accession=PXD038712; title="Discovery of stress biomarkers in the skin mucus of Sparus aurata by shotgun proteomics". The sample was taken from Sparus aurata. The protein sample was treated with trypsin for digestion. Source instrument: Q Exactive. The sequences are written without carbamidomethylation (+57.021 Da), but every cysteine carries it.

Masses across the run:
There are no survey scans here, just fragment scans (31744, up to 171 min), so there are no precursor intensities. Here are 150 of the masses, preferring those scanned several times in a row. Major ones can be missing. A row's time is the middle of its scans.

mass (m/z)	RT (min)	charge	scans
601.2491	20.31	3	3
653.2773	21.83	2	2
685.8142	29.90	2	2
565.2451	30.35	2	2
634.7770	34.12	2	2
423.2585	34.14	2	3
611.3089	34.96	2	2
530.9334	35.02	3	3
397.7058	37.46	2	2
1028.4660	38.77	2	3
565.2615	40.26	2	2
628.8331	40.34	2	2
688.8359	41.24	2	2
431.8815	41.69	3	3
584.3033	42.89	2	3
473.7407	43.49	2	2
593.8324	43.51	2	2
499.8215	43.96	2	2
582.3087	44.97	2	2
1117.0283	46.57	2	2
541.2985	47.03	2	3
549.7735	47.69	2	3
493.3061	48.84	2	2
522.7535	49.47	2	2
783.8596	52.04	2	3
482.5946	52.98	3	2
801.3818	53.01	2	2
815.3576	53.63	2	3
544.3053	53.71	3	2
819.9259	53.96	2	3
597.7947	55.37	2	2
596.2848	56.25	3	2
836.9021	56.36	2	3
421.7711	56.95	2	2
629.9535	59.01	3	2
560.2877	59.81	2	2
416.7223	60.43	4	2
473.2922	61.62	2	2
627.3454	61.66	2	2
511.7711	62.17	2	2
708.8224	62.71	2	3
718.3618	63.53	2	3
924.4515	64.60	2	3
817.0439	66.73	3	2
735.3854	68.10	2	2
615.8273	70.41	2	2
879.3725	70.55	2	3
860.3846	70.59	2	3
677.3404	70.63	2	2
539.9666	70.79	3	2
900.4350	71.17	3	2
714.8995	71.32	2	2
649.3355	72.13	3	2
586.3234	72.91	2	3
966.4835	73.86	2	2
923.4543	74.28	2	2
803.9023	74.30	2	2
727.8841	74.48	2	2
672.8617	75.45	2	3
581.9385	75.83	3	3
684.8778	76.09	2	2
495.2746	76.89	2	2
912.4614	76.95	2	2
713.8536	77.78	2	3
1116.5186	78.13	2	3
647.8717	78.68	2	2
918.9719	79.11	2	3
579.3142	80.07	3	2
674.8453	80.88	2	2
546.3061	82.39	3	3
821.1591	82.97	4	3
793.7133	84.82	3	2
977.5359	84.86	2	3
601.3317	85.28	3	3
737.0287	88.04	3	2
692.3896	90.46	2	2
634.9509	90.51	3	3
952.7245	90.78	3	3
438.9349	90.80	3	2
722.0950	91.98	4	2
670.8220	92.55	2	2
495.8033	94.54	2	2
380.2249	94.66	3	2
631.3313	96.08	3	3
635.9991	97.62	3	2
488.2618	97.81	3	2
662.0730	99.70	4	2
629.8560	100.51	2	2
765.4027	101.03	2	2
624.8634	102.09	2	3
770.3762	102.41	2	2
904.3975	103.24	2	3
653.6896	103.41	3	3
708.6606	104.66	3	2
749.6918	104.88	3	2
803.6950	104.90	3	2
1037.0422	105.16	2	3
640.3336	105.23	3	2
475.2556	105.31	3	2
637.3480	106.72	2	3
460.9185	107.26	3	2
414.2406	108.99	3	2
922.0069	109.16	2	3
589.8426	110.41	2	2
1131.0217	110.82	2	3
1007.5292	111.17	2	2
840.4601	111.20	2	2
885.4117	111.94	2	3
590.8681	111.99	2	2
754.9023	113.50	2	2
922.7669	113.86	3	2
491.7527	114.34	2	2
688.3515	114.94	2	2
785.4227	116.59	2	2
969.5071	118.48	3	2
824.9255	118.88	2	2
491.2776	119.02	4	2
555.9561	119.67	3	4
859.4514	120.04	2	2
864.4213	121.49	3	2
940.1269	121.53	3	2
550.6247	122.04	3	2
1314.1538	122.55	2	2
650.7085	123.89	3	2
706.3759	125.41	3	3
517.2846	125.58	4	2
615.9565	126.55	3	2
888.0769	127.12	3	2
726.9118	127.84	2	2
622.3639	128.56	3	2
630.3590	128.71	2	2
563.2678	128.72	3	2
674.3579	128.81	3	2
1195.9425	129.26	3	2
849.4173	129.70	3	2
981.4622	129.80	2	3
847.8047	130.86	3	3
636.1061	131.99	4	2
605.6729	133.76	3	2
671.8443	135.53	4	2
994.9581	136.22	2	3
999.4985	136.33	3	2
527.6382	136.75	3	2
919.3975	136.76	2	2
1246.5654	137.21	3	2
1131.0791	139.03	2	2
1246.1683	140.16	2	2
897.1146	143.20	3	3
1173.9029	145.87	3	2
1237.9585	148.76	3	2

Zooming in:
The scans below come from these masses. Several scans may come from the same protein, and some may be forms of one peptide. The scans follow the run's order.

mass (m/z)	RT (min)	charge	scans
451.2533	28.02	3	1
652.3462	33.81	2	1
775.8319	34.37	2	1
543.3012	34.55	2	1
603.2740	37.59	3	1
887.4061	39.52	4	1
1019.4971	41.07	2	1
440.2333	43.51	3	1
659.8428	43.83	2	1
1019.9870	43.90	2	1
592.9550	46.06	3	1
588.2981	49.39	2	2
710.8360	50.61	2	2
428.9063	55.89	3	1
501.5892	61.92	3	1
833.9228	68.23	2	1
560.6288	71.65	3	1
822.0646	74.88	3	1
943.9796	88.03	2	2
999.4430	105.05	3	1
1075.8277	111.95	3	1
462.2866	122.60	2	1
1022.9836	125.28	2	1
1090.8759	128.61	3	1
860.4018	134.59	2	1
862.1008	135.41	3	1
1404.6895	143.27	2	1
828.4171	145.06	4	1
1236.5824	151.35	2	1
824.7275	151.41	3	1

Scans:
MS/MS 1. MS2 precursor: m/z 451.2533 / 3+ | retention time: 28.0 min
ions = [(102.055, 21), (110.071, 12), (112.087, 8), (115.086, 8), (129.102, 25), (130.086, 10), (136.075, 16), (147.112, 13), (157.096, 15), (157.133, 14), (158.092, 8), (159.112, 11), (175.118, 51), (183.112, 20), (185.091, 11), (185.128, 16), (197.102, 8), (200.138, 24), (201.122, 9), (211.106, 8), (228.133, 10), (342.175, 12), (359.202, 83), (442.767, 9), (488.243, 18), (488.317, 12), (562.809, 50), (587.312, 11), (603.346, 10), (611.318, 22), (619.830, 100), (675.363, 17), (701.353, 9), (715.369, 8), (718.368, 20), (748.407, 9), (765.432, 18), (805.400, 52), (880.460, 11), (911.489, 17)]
Peak annotations:
175.118 y1 +R
359.202 y3 +PS
488.243 y4 +E
587.312 y5 +V
701.353 y6 +N
911.489 y8 +PI
562.809 y10²⁺ +GR
619.830 y11²⁺ +N
228.133 b2 +LN
765.432 b7
158.092 y1-NH3
342.175 y3-NH3
611.318 y11-NH3²⁺
211.106 b2-NH3
748.407 b7-NH3
200.138 a2
157.096 PS-CO internal
185.091 PS internal
102.055 imm. E
112.087 imm. R-NH3
What it could be:
  LNGRPINVEPSR (very strong, 99%)
From: RNA binding motif protein 4.3 (LOC115589474, A0A671Y0U1)

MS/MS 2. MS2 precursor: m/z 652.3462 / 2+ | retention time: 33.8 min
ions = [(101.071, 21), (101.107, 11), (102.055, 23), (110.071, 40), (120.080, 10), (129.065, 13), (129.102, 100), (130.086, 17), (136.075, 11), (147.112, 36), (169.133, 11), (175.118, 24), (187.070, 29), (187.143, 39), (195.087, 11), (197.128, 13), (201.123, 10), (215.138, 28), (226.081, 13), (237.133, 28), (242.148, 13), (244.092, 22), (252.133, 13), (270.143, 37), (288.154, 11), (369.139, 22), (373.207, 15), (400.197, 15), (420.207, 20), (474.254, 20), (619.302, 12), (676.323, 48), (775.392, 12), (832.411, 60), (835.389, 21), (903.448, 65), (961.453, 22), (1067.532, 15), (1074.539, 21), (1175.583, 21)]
Peak annotations:
175.118 y1 +R
961.453 y8
1074.539 y9 +L
1175.583 y10 +T
101.107 a1
101.071 imm. Q
102.055 imm. E
What it could be:
  KTLSDDVEIQR (strong, 90%)
From: Anterior gradient 2 (AGR2, A0A671U4C8)

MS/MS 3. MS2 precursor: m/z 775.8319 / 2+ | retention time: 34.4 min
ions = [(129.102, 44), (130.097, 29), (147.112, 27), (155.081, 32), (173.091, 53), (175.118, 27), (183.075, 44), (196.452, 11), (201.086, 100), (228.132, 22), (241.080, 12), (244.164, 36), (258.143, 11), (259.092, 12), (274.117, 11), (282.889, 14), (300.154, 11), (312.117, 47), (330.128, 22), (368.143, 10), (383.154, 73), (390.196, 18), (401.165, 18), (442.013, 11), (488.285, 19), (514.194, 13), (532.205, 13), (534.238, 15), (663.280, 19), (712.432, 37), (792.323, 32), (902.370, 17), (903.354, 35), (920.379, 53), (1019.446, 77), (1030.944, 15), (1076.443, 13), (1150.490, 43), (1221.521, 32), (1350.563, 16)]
Peak annotations:
147.112 y1 +K
534.238 y4 +EEE
663.280 y5 +E
792.323 y6 +E
920.379 y7 +Q
1019.446 y8 +V
1150.490 y9 +M
1221.521 y10 +A
1350.563 y11 +E
201.086 b2 +EA
330.128 b3 +E
401.165 b4 +A
532.205 b5 +M
129.102 y1-H2O
258.143 y2-H2O
902.370 y7-H2O
903.354 y7-NH3
183.075 b2-H2O
312.117 b3-H2O
383.154 b4-H2O
514.194 b5-H2O
173.091 a2
228.132 VQ internal
241.080 EE-H2O internal
259.092 EE internal
What it could be:
  EAEAMVQEEEEEK (very strong, 99%)
From: Protein phosphatase 4, regulatory subunit 2b (ppp4r2b, A0A671XH26)

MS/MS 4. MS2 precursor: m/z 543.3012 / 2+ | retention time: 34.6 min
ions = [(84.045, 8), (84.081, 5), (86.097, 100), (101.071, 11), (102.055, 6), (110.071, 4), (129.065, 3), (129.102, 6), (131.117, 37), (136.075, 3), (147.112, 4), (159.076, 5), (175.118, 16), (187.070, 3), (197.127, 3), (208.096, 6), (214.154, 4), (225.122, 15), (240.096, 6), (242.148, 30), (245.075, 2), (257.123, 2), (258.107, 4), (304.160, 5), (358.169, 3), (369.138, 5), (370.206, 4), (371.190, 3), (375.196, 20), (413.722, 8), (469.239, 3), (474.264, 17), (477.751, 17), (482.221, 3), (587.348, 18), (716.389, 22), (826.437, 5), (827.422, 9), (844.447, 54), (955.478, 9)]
Peak annotations:
175.118 y1 +R
304.160 y2 +E
375.196 y3 +A
474.264 y4 +V
587.348 y5 +L
716.389 y6 +E
844.447 y7 +Q
242.148 b2 +LQ
370.206 b3 +Q
358.169 y3-NH3
826.437 y7-H2O
827.422 y7-NH3
413.722 y7-H2O²⁺
955.478 y8-NH3
477.751 y8-H2O²⁺
225.122 b2-NH3
482.221 b4-NH3
214.154 a2
240.096 QE-H2O internal
257.123 QQ internal
258.107 QE internal
371.190 QEL internal
84.045 imm. E-H2O
86.097 imm. L/I
101.071 imm. Q
102.055 imm. E
What it could be:
  LQQELVAER (very strong, 99%)
From: Tropomyosin 1 (TPM1, A0A671XSG1)

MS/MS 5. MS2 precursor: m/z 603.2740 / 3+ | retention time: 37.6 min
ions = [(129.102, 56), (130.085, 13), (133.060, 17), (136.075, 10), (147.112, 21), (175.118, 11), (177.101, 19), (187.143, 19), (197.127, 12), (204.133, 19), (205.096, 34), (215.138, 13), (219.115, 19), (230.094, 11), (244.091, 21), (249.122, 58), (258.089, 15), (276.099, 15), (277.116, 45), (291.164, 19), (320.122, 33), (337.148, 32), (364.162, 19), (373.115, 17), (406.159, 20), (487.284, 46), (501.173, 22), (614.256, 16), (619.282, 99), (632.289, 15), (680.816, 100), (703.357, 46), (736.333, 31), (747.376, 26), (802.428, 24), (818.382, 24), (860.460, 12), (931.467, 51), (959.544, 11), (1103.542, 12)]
Peak annotations:
147.112 y1 +K
204.133 y2 +G
364.162 y3 +C
619.282 y6 +PSA
747.376 y7 +K
860.460 y8 +L
1103.542 y10 +DQ
632.289 y11²⁺ +C
680.816 y12²⁺ +P
205.096 b2 +FG
320.122 b3 +D
129.102 y1-H2O
130.085 y1-NH3
736.333 y13-NH3²⁺
177.101 a2
230.094 PC-CO internal
244.091 DQ internal
258.089 PC internal
373.115 PCD internal
501.173 DQPC internal
614.256 PCDQL internal
What it could be:
  FGDQPCDQLKPSACGK (very strong, 99%)
From: C-type lectin domain-containing protein (LOC115589121, A0A671TQJ0)

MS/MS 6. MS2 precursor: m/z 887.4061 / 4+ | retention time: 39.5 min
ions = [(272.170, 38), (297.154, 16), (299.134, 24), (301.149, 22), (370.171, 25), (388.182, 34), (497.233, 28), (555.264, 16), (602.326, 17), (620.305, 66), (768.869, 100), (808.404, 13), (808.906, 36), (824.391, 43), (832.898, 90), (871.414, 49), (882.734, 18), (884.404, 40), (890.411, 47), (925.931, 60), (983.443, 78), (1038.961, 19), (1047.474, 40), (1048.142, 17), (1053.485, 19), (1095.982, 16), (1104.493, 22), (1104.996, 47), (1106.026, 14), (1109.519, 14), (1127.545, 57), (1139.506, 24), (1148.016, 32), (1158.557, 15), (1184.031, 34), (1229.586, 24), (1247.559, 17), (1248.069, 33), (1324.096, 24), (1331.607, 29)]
Peak annotations:
272.170 y2 +PR
871.414 y8
620.305 y11²⁺ +PRD
768.869 y14²⁺ +PAE
832.898 y15²⁺ +Q
890.411 y16²⁺ +D
925.931 y17²⁺ +A
983.443 y18²⁺ +D
1047.474 y19²⁺ +Q
1104.493 y20²⁺ +N
1148.016 y21²⁺ +S
1247.559 y24²⁺ +GAA
1331.607 y26²⁺ +PA
1053.485 y32³⁺
301.149 b4
388.182 b5 +S
884.404 b11
1109.519 b14 +PAG
824.391 y15-NH3²⁺
1038.961 y19-NH3²⁺
1095.982 y20-NH3²⁺
1139.506 y21-NH3²⁺
370.171 b5-H2O
297.154 QPA internal
497.233 PSSGPA internal
1104.996 y20²⁺+i
1248.069 y24²⁺+i
What it could be:
  ASAASPSSGPAPAGAASNQDADQPAEPRDPASSQEPR isolated at M+1 (strong, 85%)
From: COP9 constitutive photomorphogenic homolog subunit 7A (COPS7A, A0A671YEV1)

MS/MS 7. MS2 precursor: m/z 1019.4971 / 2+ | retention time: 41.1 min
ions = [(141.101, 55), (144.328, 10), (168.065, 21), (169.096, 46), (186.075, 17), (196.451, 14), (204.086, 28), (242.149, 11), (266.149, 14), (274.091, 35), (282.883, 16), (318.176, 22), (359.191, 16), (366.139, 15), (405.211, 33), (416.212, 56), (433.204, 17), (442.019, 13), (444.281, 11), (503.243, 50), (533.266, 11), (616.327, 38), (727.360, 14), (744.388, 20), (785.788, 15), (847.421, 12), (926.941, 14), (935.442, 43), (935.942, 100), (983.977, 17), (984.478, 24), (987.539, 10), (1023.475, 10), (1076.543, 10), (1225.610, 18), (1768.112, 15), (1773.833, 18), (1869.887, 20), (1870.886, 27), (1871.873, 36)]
Peak annotations:
318.176 y3 +GNK
533.266 y5 +TN
847.421 y8 +NSI
1869.887 y17
935.442 y17²⁺
983.977 y18²⁺ +P
169.096 b2 +AP
266.149 b3 +P
926.941 y17-NH3²⁺
141.101 a2
416.212 NSIT internal
984.478 y18²⁺+i
1870.886 y17+i
What it could be:
  APPPQTNQEEVNSITNGNK (strong, 90%)
From: SUMO-activating enzyme subunit 2 (UBA2, A0A671UV35)

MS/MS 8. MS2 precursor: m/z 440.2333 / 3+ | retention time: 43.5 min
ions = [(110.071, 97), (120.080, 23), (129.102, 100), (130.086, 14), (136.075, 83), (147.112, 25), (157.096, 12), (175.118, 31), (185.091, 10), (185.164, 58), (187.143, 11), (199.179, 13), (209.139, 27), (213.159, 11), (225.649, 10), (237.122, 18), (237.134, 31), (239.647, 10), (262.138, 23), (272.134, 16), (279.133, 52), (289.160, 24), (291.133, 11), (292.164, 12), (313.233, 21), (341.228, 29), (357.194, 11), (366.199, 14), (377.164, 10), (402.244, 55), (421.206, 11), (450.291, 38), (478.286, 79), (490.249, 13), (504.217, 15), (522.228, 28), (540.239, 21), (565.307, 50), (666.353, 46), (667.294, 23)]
Peak annotations:
175.118 y1 +R
289.160 y2 +N
402.244 y3 +I
565.307 y4 +Y
666.353 y5 +T
237.134 b2 +HV
540.239 b5 +DTS
272.134 y2-NH3
522.228 b5-H2O
209.139 a2
110.071 imm. H
136.075 imm. Y
What it could be:
  HVDTSLTYINR (strong, 90%)
From: Reticulon (rtn3, A0A671VWP3)

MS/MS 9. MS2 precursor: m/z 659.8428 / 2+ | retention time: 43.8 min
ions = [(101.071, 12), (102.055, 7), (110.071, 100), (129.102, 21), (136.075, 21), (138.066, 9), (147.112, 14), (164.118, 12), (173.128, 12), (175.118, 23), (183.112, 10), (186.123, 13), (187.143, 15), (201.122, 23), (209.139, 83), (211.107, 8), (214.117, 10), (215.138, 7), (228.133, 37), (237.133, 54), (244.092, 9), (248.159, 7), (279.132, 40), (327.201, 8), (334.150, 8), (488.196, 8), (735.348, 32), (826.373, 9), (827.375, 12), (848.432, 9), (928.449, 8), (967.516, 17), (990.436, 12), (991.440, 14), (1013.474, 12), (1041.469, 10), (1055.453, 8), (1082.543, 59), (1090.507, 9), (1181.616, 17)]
Peak annotations:
175.118 y1 +R
967.516 y8
1082.543 y9 +D
1181.616 y10 +V
237.133 b2 +HV
334.150 b3-H2O
209.139 a2
173.128 SL-CO internal
183.112 SL-H2O internal
187.143 LT-CO internal
201.122 SL internal
215.138 LT internal
228.133 IN internal
110.071 imm. H
136.075 imm. Y
What it could be:
  HVDTSLTYINR (strong, 90%)
From: Reticulon (rtn3, A0A671VWP3)

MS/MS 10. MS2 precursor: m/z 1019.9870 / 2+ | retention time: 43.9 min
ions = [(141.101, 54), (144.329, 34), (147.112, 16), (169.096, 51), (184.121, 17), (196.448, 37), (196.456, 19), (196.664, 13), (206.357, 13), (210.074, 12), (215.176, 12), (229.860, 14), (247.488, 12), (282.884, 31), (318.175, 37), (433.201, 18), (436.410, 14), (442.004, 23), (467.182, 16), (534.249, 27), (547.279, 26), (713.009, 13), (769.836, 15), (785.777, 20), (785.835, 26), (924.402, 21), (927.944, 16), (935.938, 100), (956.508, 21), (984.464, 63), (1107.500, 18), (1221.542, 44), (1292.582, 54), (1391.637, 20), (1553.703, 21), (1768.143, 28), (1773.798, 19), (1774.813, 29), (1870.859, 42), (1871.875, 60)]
Against scan 7, this peptide measures about 0.98 Da heavier. The peaks in common include that scan's b2 and y3. Shifted by that mass, divided by the ion's charge: that scan's y5 to 534.249, y17 to 1870.859, y17²⁺ to 935.938, y18²⁺ to 984.464.
Peak annotations:
147.112 y1 +K
318.175 y3 +GN
433.201 y4 +N(deam)
534.249 y5 +T
1773.798 y16
1870.859 y17 +P
935.938 y17²⁺
984.464 y18²⁺ +P
169.096 b2 +AP
141.101 a2
1774.813 y16+i
1871.875 y17+i
What it could be:
  APPPQTNQEEVNSITN(deam)GNK (strong, 90%)
From: SUMO-activating enzyme subunit 2 (UBA2, A0A671UV35)

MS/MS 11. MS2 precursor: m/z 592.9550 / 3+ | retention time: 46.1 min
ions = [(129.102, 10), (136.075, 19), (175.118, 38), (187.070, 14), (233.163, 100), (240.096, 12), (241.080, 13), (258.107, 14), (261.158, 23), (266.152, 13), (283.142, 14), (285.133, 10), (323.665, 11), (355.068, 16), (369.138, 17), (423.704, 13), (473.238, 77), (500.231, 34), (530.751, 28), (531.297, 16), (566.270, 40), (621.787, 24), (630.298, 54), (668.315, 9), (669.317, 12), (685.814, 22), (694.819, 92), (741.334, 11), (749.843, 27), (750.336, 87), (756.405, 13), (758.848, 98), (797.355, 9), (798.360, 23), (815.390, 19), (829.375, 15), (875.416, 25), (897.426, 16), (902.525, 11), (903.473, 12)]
Peak annotations:
175.118 y1 +R
531.297 y4 +RAE
266.152 y4²⁺
323.665 y5²⁺ +D
423.704 y7²⁺ +AE
473.238 y8²⁺ +V
530.751 y9²⁺ +D
566.270 y10²⁺ +A
630.298 y11²⁺ +Q
694.819 y12²⁺ +E
758.848 y13²⁺ +Q
815.390 y14²⁺ +L
261.158 b2 +FL
829.375 y7-NH3
621.787 y11-NH3²⁺
685.814 y12-H2O²⁺
749.843 y13-H2O²⁺
750.336 y13-NH3²⁺
233.163 a2
187.070 AD internal
240.096 QE-H2O internal
258.107 QE internal
What it could be:
  FLQEQADVAEDRAER (very strong, 99%)
From: Tropomyosin 1 (TPM1, A0A671XSG1)

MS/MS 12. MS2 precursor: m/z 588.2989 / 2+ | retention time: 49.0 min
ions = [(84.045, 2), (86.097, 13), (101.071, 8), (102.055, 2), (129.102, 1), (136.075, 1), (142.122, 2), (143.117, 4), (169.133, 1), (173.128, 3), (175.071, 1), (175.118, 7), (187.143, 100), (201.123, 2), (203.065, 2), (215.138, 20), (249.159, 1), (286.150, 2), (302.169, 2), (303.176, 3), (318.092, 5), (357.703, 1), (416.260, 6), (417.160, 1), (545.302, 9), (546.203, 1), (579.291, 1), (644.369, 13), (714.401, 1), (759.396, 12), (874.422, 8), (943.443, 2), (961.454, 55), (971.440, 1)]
Peak annotations:
175.118 y1 +R
303.176 y2 +Q
416.260 y3 +I
545.302 y4 +E
644.369 y5 +V
759.396 y6 +D
874.422 y7 +D
961.454 y8 +S
215.138 b2 +TL
302.169 b3 +S
286.150 y2-NH3
943.443 y8-H2O
187.143 a2
579.291 prec-H2O²⁺
173.128 LS-CO internal
175.071 SD-CO internal
201.123 LS internal
203.065 SD internal
318.092 SDD internal
417.160 SDDV internal
84.045 imm. E-H2O
86.097 imm. L/I
101.071 imm. Q
102.055 imm. E
What it could be:
  TLSDDVEIQR (very strong, 99%)
From: Anterior gradient 2 (AGR2, A0A671U4C8)

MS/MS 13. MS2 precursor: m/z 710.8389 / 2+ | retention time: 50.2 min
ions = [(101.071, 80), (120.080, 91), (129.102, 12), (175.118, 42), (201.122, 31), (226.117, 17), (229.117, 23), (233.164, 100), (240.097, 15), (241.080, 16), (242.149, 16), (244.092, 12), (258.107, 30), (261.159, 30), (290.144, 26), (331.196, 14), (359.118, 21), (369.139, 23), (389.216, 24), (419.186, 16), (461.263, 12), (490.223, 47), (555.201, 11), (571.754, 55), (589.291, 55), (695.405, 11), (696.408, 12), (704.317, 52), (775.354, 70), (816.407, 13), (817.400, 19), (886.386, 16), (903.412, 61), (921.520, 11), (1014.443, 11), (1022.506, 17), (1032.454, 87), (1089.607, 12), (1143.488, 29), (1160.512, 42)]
Peak annotations:
175.118 y1 +R
290.144 y2 +D
419.186 y3 +E
490.223 y4 +A
589.291 y5 +V
704.317 y6 +D
775.354 y7 +A
903.412 y8 +Q
1032.454 y9 +E
1160.512 y10 +Q
261.159 b2 +FL
389.216 b3 +Q
886.386 y8-NH3
1014.443 y9-H2O
1143.488 y10-NH3
571.754 y10-H2O²⁺
233.164 a2
240.097 QE-H2O internal
242.149 LQ internal
258.107 QE internal
101.071 imm. Q
120.080 imm. F
What it could be:
  FLQEQADVAEDR (very strong, 99%)
From: Tropomyosin 1 (TPM1, A0A671XSG1)

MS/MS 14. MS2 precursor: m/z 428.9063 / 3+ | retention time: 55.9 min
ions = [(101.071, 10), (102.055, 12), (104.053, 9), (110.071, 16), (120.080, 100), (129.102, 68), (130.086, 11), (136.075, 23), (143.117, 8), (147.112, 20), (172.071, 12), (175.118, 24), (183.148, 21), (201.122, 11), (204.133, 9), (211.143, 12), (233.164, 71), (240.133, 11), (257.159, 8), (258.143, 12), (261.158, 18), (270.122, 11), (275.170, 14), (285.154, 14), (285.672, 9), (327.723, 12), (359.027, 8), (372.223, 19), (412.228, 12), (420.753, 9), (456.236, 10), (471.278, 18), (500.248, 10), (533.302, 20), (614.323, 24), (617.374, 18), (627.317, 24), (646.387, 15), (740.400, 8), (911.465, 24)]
Peak annotations:
147.112 y1 +K
204.133 y2 +G
275.170 y3 +A
412.228 y4 +H
627.317 y6 +SQ
740.400 y7 +L
911.465 y9 +GN
456.236 y9²⁺
261.158 b2 +IF
129.102 y1-H2O
130.086 y1-NH3
257.159 y3-H2O
258.143 y3-NH3
233.164 a2
172.071 GN internal
201.122 LS internal
285.154 IGN internal
101.071 imm. Q
110.071 imm. H
120.080 imm. F
What it could be:
  IFIGNLSQHAGK (very strong, 99%)
From: RNA binding motif protein 4.3 (LOC115589474, A0A671Y0U1)

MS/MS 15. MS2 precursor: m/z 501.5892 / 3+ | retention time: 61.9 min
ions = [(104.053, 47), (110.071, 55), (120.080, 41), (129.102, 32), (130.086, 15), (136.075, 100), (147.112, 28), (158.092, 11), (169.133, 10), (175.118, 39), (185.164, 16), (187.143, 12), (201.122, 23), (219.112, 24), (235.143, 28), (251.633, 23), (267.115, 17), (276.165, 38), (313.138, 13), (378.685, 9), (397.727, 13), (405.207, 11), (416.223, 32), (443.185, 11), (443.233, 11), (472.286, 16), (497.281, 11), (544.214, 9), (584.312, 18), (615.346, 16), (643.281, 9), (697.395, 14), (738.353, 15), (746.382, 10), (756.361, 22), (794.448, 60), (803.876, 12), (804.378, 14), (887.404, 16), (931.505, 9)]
Peak annotations:
175.118 y1 +R
643.281 b5
756.361 b6 +L
378.685 b6²⁺
158.092 y1-NH3
313.138 b5-H2O²⁺
738.353 b6-H2O
110.071 imm. H
136.075 imm. Y
What it could be:
  YHDVQLKLCGGGR (weak, 50%)
From: ATP-binding cassette, sub-family D (ALD), member 4 (ABCD4, A0A671UZ61), if the peptide is right

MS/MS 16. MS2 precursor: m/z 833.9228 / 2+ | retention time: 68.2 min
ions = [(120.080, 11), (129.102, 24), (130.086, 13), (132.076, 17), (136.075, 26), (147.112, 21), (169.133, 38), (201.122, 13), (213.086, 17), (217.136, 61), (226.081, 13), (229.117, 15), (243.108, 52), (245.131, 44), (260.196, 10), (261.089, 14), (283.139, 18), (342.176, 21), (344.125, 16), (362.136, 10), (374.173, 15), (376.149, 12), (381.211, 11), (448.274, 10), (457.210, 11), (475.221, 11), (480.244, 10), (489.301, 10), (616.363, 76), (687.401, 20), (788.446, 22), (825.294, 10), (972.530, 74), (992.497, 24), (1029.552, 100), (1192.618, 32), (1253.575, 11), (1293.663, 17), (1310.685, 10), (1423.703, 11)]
Peak annotations:
147.112 y1 +K
260.196 y2 +L
448.274 y4 +ST
616.363 y6 +PA
687.401 y7 +A
788.446 y8 +T
972.530 y10 +PS
1029.552 y11 +G
1192.618 y12 +Y
1293.663 y13 +T
245.131 b2 +LM
374.173 b3 +E
475.221 b4 +T
129.102 y1-H2O
130.086 y1-NH3
457.210 b4-H2O
217.136 a2
261.089 ME internal
344.125 MET-H2O internal
362.136 MET internal
136.075 imm. Y
What it could be:
  LMETYGPSTAPASTLK (very strong, 99%)
From: Zinc finger protein 346 (ZNF346, A0A671XG34)

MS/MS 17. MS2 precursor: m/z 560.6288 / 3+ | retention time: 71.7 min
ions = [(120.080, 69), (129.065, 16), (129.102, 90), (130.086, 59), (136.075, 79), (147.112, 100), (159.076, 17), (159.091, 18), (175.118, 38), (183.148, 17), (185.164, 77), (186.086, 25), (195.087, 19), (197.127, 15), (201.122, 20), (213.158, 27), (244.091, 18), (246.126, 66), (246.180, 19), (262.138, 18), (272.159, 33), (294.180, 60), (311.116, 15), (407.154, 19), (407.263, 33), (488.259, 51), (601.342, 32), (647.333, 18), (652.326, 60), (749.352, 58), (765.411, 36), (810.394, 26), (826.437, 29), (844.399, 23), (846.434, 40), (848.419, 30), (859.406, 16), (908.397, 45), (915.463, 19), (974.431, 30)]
Peak annotations:
147.112 y1 +K
246.180 y2 +V
652.326 y5 +YNE
765.411 y6 +L
195.087 b2 +GH
488.259 b5 +PPV
601.342 b6 +I
915.463 b9 +EGQ
129.102 y1-H2O
130.086 y1-NH3
294.180 PPV internal
407.154 YNE internal
407.263 PPVI internal
136.075 imm. Y
What it could be:
  GHPPVIEGQLYNEVK (very strong, 99%)
From: Nuclear migration protein nudC (NUDC, A0A671UTP3)

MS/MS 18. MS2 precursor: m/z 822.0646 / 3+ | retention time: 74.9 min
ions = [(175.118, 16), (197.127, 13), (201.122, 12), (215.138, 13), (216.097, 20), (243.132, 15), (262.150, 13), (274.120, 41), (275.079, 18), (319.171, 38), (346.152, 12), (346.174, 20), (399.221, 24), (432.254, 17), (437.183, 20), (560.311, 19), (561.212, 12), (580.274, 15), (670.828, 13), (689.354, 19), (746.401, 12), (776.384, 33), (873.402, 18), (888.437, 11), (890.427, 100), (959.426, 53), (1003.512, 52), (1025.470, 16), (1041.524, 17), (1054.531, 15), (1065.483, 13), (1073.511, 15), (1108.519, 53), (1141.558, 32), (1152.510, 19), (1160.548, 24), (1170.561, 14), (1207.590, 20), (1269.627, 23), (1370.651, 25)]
Peak annotations:
175.118 y1 +R
262.150 y2 +S
319.171 y3 +G
432.254 y4 +L
560.311 y5 +Q
689.354 y6 +E
776.384 y7 +S
890.427 y8 +N
1003.512 y9 +L
399.221 b4
959.426 b10
873.402 y8-NH3
201.122 IS internal
216.097 SQ internal
561.212 PSSSSD internal
What it could be:
  TPISPSSSSDLSSSQLNSEQLGSR (strong, 90%)
From: Formin homology 2 domain containing 1 (FHOD1, A0A671UMW4)

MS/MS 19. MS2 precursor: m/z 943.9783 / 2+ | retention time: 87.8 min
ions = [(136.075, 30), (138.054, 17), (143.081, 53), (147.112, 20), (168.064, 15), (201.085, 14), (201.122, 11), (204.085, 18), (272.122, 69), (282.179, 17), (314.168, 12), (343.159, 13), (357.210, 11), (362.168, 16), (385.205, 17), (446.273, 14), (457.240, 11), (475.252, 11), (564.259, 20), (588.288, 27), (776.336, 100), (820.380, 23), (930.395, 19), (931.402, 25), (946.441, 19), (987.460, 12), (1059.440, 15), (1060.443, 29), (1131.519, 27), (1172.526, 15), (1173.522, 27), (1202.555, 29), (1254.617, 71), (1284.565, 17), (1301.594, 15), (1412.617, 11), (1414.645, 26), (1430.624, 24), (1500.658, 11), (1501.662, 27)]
Peak annotations:
147.112 y1 +K
564.259 y5
776.336 y7 +PD
946.441 y9 +GL
1131.519 y11 +AN
1202.555 y12 +A
282.179 b3-H2O
What it could be:
  VSLANSLAANGLPDSTDNK (strong, 90%)
From: Protein phosphatase 4, regulatory subunit 2b (ppp4r2b, A0A671XH26)
Probably co-isolated: AAEIAEQLESTTSDYEK (2+, m/z 942.94): b2 143.081, b3 272.122, b4 385.205, y8 930.395, y9 1059.440, y10 1172.526, y13 1500.658

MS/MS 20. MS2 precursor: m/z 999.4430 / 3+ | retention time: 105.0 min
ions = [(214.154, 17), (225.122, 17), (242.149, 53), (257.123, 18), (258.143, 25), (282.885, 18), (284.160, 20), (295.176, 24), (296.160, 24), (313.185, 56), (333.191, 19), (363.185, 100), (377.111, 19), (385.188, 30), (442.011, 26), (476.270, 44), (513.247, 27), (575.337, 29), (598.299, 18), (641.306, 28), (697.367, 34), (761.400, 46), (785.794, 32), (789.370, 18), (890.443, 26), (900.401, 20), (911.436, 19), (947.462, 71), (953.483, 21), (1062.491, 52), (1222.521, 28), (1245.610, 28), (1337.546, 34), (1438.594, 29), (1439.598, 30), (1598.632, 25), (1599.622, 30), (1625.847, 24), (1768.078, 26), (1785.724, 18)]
Peak annotations:
363.185 y3 +SEK
476.270 y4 +I
575.337 y5 +V
761.400 y7 +GE
890.443 y8 +E
947.462 y9 +G
1062.491 y10 +N(deam)
1222.521 y11 +C
1337.546 y12 +D
1438.594 y13 +T
1598.632 y14 +C
242.149 b2 +QL
313.185 b3 +A
598.299 b6 +PGM
697.367 b7 +V
953.483 b9 +QQ
258.143 y2-H2O
225.122 b2-NH3
295.176 b3-H2O
296.160 b3-NH3
214.154 a2
257.123 QQ internal
377.111 CTD internal
385.188 PGMV internal
513.247 PGMVQ internal
641.306 PGMVQQ internal
1439.598 y13+i
1599.622 y14+i
What it could be:
  QLAPGMVQQMQSVCTDCN(deam)GEGEVISEK (very strong, 99%)
From: DnaJ homolog subfamily A member 2 (DNAJA2, A0A671TQJ4)

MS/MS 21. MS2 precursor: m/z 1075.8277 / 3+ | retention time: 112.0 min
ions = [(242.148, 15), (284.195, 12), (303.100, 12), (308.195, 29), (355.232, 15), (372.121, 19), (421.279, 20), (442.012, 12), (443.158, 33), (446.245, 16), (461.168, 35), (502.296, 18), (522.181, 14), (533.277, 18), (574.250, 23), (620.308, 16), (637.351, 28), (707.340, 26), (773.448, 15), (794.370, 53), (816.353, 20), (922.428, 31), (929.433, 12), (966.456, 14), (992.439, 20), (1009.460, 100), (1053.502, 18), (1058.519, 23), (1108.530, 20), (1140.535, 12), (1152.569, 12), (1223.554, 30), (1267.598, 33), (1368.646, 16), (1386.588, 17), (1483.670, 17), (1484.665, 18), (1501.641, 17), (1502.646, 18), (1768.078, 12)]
Peak annotations:
446.245 y4
533.277 y5 +S
620.308 y6 +S
707.340 y7 +S
794.370 y8 +S
922.428 y9 +Q
1009.460 y10 +S
1108.530 y11 +V
1223.554 y12 +D
1501.641 y14 +DY
637.351 b6
1140.535 b11
1368.646 b13 +EV
1483.670 b14 +D
992.439 y10-NH3
242.148 LQ internal
308.195 PPI internal
421.279 PPII internal
522.181 QDYD internal
1484.665 b14+i
1502.646 y14+i
What it could be:
  SEPPIITGDTEEVDLQDYDVSQSSSSGGR(cit)R (very weak, 35%)
  SEPPIITGDTEEVDLQDYDVSQSSSSGGRR(cit) (very weak, 5%)
From: DnaJ homolog subfamily A member 2 (DNAJA2, A0A671TQJ4), if the peptide is right

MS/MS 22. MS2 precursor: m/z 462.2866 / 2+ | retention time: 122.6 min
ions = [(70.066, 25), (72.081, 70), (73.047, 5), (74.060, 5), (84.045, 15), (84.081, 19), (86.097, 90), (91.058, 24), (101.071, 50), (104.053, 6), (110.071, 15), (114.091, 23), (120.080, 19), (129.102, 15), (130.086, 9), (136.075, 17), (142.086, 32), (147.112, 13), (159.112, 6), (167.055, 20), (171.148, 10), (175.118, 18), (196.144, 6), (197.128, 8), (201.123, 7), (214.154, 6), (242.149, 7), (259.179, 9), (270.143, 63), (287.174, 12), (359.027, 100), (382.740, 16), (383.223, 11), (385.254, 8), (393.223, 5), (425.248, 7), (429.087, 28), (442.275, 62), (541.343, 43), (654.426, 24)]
Peak annotations:
175.118 y1 +R
385.254 y3 +PL
442.275 y4 +G
541.343 y5 +V
654.426 y6 +L
142.086 b1 +(ac)-V
270.143 b2 +Q
383.223 b3 +L
425.248 y4-NH3
114.091 a1
242.149 a2
70.066 imm. P
72.081 imm. V
84.045 imm. Q-NH3
86.097 imm. L/I
101.071 imm. Q
What it could be:
  (ac)-VQLVGPLR (very strong, 99%)
From: SUMO-activating enzyme subunit 2 (UBA2, A0A671UV35)

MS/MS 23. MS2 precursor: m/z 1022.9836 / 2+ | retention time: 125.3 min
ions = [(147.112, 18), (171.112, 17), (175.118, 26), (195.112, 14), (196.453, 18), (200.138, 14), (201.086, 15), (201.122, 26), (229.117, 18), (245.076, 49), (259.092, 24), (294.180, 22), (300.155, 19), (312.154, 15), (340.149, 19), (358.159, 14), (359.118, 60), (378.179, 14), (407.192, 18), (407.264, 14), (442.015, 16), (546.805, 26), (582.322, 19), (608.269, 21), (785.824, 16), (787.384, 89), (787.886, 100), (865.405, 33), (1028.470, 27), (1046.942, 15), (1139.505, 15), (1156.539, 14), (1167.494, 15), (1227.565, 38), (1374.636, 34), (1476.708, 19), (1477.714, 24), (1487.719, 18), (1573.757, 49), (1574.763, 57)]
Peak annotations:
147.112 y1 +K
378.179 y3 +CA
608.269 y5 +TE
865.405 y8 +GTV
1028.470 y9 +Y
1227.565 y11 +AQ
1374.636 y12 +F
1487.719 y13 +L
259.092 b2 +EE
358.159 b3 +V
200.138 y2-H2O
201.122 y2-NH3
1139.505 y10-NH3
340.149 b3-H2O
300.155 VEA internal
What it could be:
  EEVEALFAQYGTVTECAK (very strong, 99%)
From: RNA binding motif protein 4.3 (LOC115589474, A0A671Y0U1)

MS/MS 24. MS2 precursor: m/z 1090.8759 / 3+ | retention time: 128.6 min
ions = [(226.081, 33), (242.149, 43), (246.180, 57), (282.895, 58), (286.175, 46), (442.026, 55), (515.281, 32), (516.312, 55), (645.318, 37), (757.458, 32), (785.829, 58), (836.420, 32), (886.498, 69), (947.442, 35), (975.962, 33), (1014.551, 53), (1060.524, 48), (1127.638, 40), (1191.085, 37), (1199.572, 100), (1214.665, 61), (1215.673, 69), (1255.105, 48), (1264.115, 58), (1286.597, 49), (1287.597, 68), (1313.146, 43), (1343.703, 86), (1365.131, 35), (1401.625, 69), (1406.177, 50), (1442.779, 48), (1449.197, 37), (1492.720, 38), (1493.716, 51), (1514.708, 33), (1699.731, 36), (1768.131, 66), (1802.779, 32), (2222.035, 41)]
Peak annotations:
246.180 y2 +VK
516.312 y5 +NGV
757.458 y7 +QL
886.498 y8 +E
1014.551 y9 +Q
1127.638 y10 +L
1214.665 y11 +S
1343.703 y12 +E
1442.779 y13 +V
1313.146 y24²⁺
1449.197 y27²⁺ +SNA
1492.720 y28²⁺ +S
286.175 b3 +LAT
645.318 b7
1255.105 y23-NH3²⁺
1215.673 y11+i
What it could be:
  LATSSNAVENASQHASMQVESLQEQLNGVVK isolated at M+1 (strong, 85%)
From: Thyroid hormone receptor interactor 11 (TRIP11, A0A671X5V3)

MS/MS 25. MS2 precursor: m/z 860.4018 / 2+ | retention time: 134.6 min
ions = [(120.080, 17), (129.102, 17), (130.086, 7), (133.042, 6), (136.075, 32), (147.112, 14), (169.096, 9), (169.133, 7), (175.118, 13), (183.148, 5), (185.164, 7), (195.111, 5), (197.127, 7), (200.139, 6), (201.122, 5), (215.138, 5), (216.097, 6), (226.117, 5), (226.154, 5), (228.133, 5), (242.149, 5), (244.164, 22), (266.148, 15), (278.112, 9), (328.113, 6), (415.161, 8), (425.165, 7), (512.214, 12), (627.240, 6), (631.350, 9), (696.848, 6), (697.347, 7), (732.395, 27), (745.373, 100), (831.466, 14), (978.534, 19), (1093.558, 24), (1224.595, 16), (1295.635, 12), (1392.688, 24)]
Peak annotations:
175.118 y1 +R
631.350 y6
732.395 y7 +T
831.466 y8 +V
978.534 y9 +F
1093.558 y10 +D
1224.595 y11 +M
1295.635 y12 +A
1392.688 y13 +P
696.848 y13²⁺
745.373 y14²⁺ +P
328.113 b3 +DDP
425.165 b4 +P
627.240 b6 +AM
169.096 PA internal
195.111 PP internal
200.139 NL-CO internal
201.122 VT internal
228.133 NL internal
266.148 PPA internal
415.161 PAMD internal
512.214 PPAMD internal
120.080 imm. F
697.347 y13²⁺+i
What it could be:
  DDPPAMDFVTSAANLR (very strong, 99%)
From: SUMO-activating enzyme subunit 2 (UBA2, A0A671UV35)

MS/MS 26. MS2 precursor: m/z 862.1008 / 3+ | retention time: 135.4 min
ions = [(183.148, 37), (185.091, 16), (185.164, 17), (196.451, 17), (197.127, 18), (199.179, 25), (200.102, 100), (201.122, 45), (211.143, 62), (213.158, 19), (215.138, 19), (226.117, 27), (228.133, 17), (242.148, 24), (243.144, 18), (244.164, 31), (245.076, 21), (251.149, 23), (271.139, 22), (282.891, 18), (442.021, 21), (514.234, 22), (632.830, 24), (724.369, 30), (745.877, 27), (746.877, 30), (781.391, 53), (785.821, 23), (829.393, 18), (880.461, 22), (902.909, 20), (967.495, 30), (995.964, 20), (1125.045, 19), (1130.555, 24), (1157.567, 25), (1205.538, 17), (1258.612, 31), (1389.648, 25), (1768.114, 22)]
Peak annotations:
514.234 y4
724.369 y6 +PL
781.391 y7 +G
880.461 y8 +V
967.495 y9 +S
1130.555 y10 +Y
1258.612 y12 +GA
1389.648 y13 +M
902.909 y17²⁺
995.964 y19²⁺ +SV
1157.567 y22²⁺ +PLI
200.102 b3 +GAA
271.139 b4 +A
243.144 a4
What it could be:
  GAAAPLISVATNEMGAYSVGPLHSDR (strong, 90%)
From: NODAL modulator 1 (NOMO2, A0A671U6Y2)

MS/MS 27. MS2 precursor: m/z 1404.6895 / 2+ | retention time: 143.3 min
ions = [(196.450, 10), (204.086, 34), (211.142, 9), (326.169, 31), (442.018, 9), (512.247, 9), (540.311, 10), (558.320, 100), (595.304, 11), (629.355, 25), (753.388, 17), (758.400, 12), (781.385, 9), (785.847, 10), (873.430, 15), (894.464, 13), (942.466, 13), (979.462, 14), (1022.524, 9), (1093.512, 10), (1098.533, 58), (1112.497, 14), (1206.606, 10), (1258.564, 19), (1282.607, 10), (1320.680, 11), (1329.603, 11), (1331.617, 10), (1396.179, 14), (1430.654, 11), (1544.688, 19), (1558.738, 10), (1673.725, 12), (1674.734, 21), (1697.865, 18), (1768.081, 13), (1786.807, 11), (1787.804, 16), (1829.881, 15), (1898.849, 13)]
Peak annotations:
558.320 y6
629.355 y7 +A
758.400 y8 +E
873.430 y9 +D
1098.533 y11 +PQ
1258.564 y12 +C
1329.603 y13 +A
1430.654 y14 +T
1544.688 y15 +N
1673.725 y16 +E
1786.807 y17 +L
595.304 b6
781.385 b7 +W
894.464 b8 +L
1022.524 b9 +Q
540.311 y6-H2O
753.388 a7
211.142 PL internal
326.169 PLD internal
512.247 PLDW internal
1674.734 y16+i
1787.804 y17+i
What it could be:
  APTPLDWLQLENTACPQDEAPGSGLK (strong, 90%)
From: SUMO-activating enzyme subunit 2 (UBA2, A0A671UV35)

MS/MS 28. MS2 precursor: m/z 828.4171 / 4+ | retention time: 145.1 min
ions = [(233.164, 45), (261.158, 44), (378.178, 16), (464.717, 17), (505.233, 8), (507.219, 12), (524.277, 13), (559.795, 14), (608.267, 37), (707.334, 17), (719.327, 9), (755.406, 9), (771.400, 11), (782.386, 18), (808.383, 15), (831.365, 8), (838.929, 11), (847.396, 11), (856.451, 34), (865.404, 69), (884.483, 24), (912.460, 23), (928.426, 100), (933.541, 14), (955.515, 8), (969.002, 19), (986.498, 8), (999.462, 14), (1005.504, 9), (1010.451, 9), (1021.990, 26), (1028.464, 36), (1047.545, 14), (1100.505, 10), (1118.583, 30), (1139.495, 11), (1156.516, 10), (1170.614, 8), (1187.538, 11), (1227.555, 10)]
Relative to scan 23, this peptide measures about 1265.69 Da heavier. Shared peaks include scan 23's y3, y5, y8, y9 and y11.
Peak annotations:
378.178 y3 +CAK
507.219 y4 +E
608.267 y5 +T
707.334 y6 +V
808.383 y7 +T
865.404 y8 +G
1028.464 y9 +Y
1156.516 y10 +Q
1227.555 y11 +A
261.158 b2 +IF
912.460 b17²⁺
969.002 b18²⁺ +L
847.396 y8-H2O
1010.451 y9-H2O
1139.495 y10-NH3
856.451 b8-NH3
233.164 a2
What it could be:
  IFIGNLSQHAGKEEVEALFAQYGTVTECAK (strong, 90%)
From: RNA binding motif protein 4.3 (LOC115589474, A0A671Y0U1)

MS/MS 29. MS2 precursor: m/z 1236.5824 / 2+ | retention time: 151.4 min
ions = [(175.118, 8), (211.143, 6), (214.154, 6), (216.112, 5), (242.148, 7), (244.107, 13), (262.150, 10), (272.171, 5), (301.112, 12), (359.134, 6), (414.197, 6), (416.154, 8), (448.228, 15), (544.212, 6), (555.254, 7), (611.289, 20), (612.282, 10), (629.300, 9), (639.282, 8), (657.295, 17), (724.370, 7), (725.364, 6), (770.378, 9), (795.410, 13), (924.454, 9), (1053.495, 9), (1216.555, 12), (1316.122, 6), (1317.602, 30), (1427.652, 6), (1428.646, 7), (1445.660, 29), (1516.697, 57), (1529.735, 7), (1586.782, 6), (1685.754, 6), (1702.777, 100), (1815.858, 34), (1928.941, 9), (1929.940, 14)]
Peak annotations:
175.118 y1 +R
262.150 y2 +S
448.228 y3 +W
611.289 y4 +Y
724.370 y5 +L
795.410 y6 +A
924.454 y7 +E
1053.495 y8 +E
1216.555 y9 +Y
1317.602 y10 +T
1445.660 y11 +Q
1516.697 y12 +A
1702.777 y13 +W
1815.858 y14 +I
1928.941 y15 +L
244.107 b2 +GW
416.154 b4 +GD
544.212 b5 +Q
657.295 b6 +L
770.378 b7 +I
1427.652 y11-H2O
1428.646 y11-NH3
1685.754 y13-NH3
639.282 b6-H2O
216.112 a2
629.300 a6
214.154 QL-CO internal
242.148 QL internal
301.112 GDQ internal
359.134 WGD internal
414.197 GDQL internal
1929.940 y15+i
What it could be:
  GWGDQLIWAQTYEEALYWSR (very strong, 99%)
From: Anterior gradient 2 (AGR2, A0A671U4C8)

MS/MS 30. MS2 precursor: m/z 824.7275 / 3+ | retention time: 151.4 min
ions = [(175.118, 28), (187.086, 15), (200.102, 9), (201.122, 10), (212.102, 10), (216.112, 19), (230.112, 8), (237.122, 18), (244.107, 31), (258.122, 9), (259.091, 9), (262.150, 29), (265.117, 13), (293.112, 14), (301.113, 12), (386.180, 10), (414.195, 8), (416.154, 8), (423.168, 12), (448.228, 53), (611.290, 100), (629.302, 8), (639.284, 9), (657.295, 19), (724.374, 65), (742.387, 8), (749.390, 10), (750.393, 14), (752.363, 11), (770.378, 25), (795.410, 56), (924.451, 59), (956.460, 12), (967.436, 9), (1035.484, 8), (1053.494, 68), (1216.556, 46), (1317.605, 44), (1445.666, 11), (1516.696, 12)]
The same neutral mass as scan 29, in a different charge state and at about the same time. Shared peaks include scan 29's y5, y6, y7, y8, y9, y10, y11 and y12.
Peak annotations:
175.118 y1 +R
262.150 y2 +S
448.228 y3 +W
611.290 y4 +Y
724.374 y5 +L
795.410 y6 +A
924.451 y7 +E
1053.494 y8 +E
1216.556 y9 +Y
1317.605 y10 +T
1445.666 y11 +Q
1516.696 y12 +A
244.107 b2 +GW
416.154 b4 +GD
657.295 b6 +QL
770.378 b7 +I
956.460 b8 +W
1035.484 y8-H2O
639.284 b6-H2O
752.363 b7-H2O
216.112 a2
629.302 a6
742.387 a7
200.102 AQ internal
212.102 QT-H2O internal
230.112 QT internal
237.122 TY-CO internal
258.122 WA internal
259.091 EE internal
265.117 TY internal
293.112 YE internal
301.113 GDQ internal
386.180 WAQ internal
414.195 GDQL internal
What it could be:
  GWGDQLIWAQTYEEALYWSR (very strong, 99%)
From: Anterior gradient 2 (AGR2, A0A671U4C8)

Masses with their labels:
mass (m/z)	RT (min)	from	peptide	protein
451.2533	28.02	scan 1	LNGRPINVEPSR	RNA binding motif protein 4.3 (A0A671Y0U1)
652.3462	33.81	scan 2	KTLSDDVEIQR	AGR2
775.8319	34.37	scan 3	EAEAMVQEEEEEK	ppp4r2b
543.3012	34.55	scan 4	LQQELVAER	TPM1
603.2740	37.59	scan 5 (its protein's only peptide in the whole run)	FGDQPCDQLKPSACGK	C-type lectin domain-containing protein (A0A671TQJ0) (rests on one peptide)
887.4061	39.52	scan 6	ASAASPSSGPAPAGAASNQDADQPAEPRDPASSQEPR isolated at M+1	COPS7A
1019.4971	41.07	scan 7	APPPQTNQEEVNSITNGNK	UBA2
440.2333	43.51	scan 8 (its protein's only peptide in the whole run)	HVDTSLTYINR	rtn3 (rests on one peptide)
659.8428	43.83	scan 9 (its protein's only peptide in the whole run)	HVDTSLTYINR	rtn3 (rests on one peptide)
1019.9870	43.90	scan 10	APPPQTNQEEVNSITN(deam)GNK	UBA2
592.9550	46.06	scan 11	FLQEQADVAEDRAER	TPM1
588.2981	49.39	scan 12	TLSDDVEIQR	AGR2
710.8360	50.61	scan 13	FLQEQADVAEDR	TPM1
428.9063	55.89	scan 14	IFIGNLSQHAGK	RNA binding motif protein 4.3 (A0A671Y0U1)
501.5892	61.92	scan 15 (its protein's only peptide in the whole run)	YHDVQLKLCGGGR (uncertain)	ABCD4, if the peptide is right (rests on one peptide)
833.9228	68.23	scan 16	LMETYGPSTAPASTLK	ZNF346
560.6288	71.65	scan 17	GHPPVIEGQLYNEVK	NUDC
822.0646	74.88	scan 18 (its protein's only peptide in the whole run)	TPISPSSSSDLSSSQLNSEQLGSR	FHOD1 (rests on one peptide)
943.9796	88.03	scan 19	VSLANSLAANGLPDSTDNK	ppp4r2b
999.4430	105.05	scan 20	QLAPGMVQQMQSVCTDCN(deam)GEGEVISEK	DNAJA2
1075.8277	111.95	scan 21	SEPPIITGDTEEVDLQDYDVSQSSSSGGR(cit)R (only a guess)	DNAJA2, if the peptide is right
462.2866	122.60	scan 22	(ac)-VQLVGPLR	UBA2
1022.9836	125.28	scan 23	EEVEALFAQYGTVTECAK	RNA binding motif protein 4.3 (A0A671Y0U1)
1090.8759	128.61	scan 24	LATSSNAVENASQHASMQVESLQEQLNGVVK isolated at M+1	TRIP11
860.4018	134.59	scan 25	DDPPAMDFVTSAANLR	UBA2
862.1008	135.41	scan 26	GAAAPLISVATNEMGAYSVGPLHSDR	NOMO2
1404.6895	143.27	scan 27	APTPLDWLQLENTACPQDEAPGSGLK	UBA2
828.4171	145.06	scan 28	IFIGNLSQHAGKEEVEALFAQYGTVTECAK	RNA binding motif protein 4.3 (A0A671Y0U1)
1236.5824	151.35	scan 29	GWGDQLIWAQTYEEALYWSR	AGR2
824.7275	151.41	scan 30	GWGDQLIWAQTYEEALYWSR	AGR2

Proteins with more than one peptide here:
- Scans 1, 14, 23 and 28: 4 peptides of RNA binding motif protein 4.3 (LOC115589474, A0A671Y0U1). These scans cover residues 4-33 and 60-71 of its 342 residues.
- Scans 2, 12, 29 and 30: 3 peptides of Anterior gradient 2 (AGR2, A0A671U4C8). These scans cover residues 60-79 and 102-112 of its 189 residues.
- Scans 3 and 19: 2 peptides of Protein phosphatase 4, regulatory subunit 2b (ppp4r2b, A0A671XH26). These scans cover residues 181-199 and 281-293 of its 435 residues.
- Scans 4, 11 and 13: 3 peptides of Tropomyosin 1 (TPM1, A0A671XSG1). These scans cover residues 16-39 of its 248 residues.
- Scans 7, 10, 22, 25 and 27: 4 peptides of SUMO-activating enzyme subunit 2 (UBA2, A0A671UV35). These scans cover residues 2-9, 279-304, 343-358 and 550-568 of its 650 residues.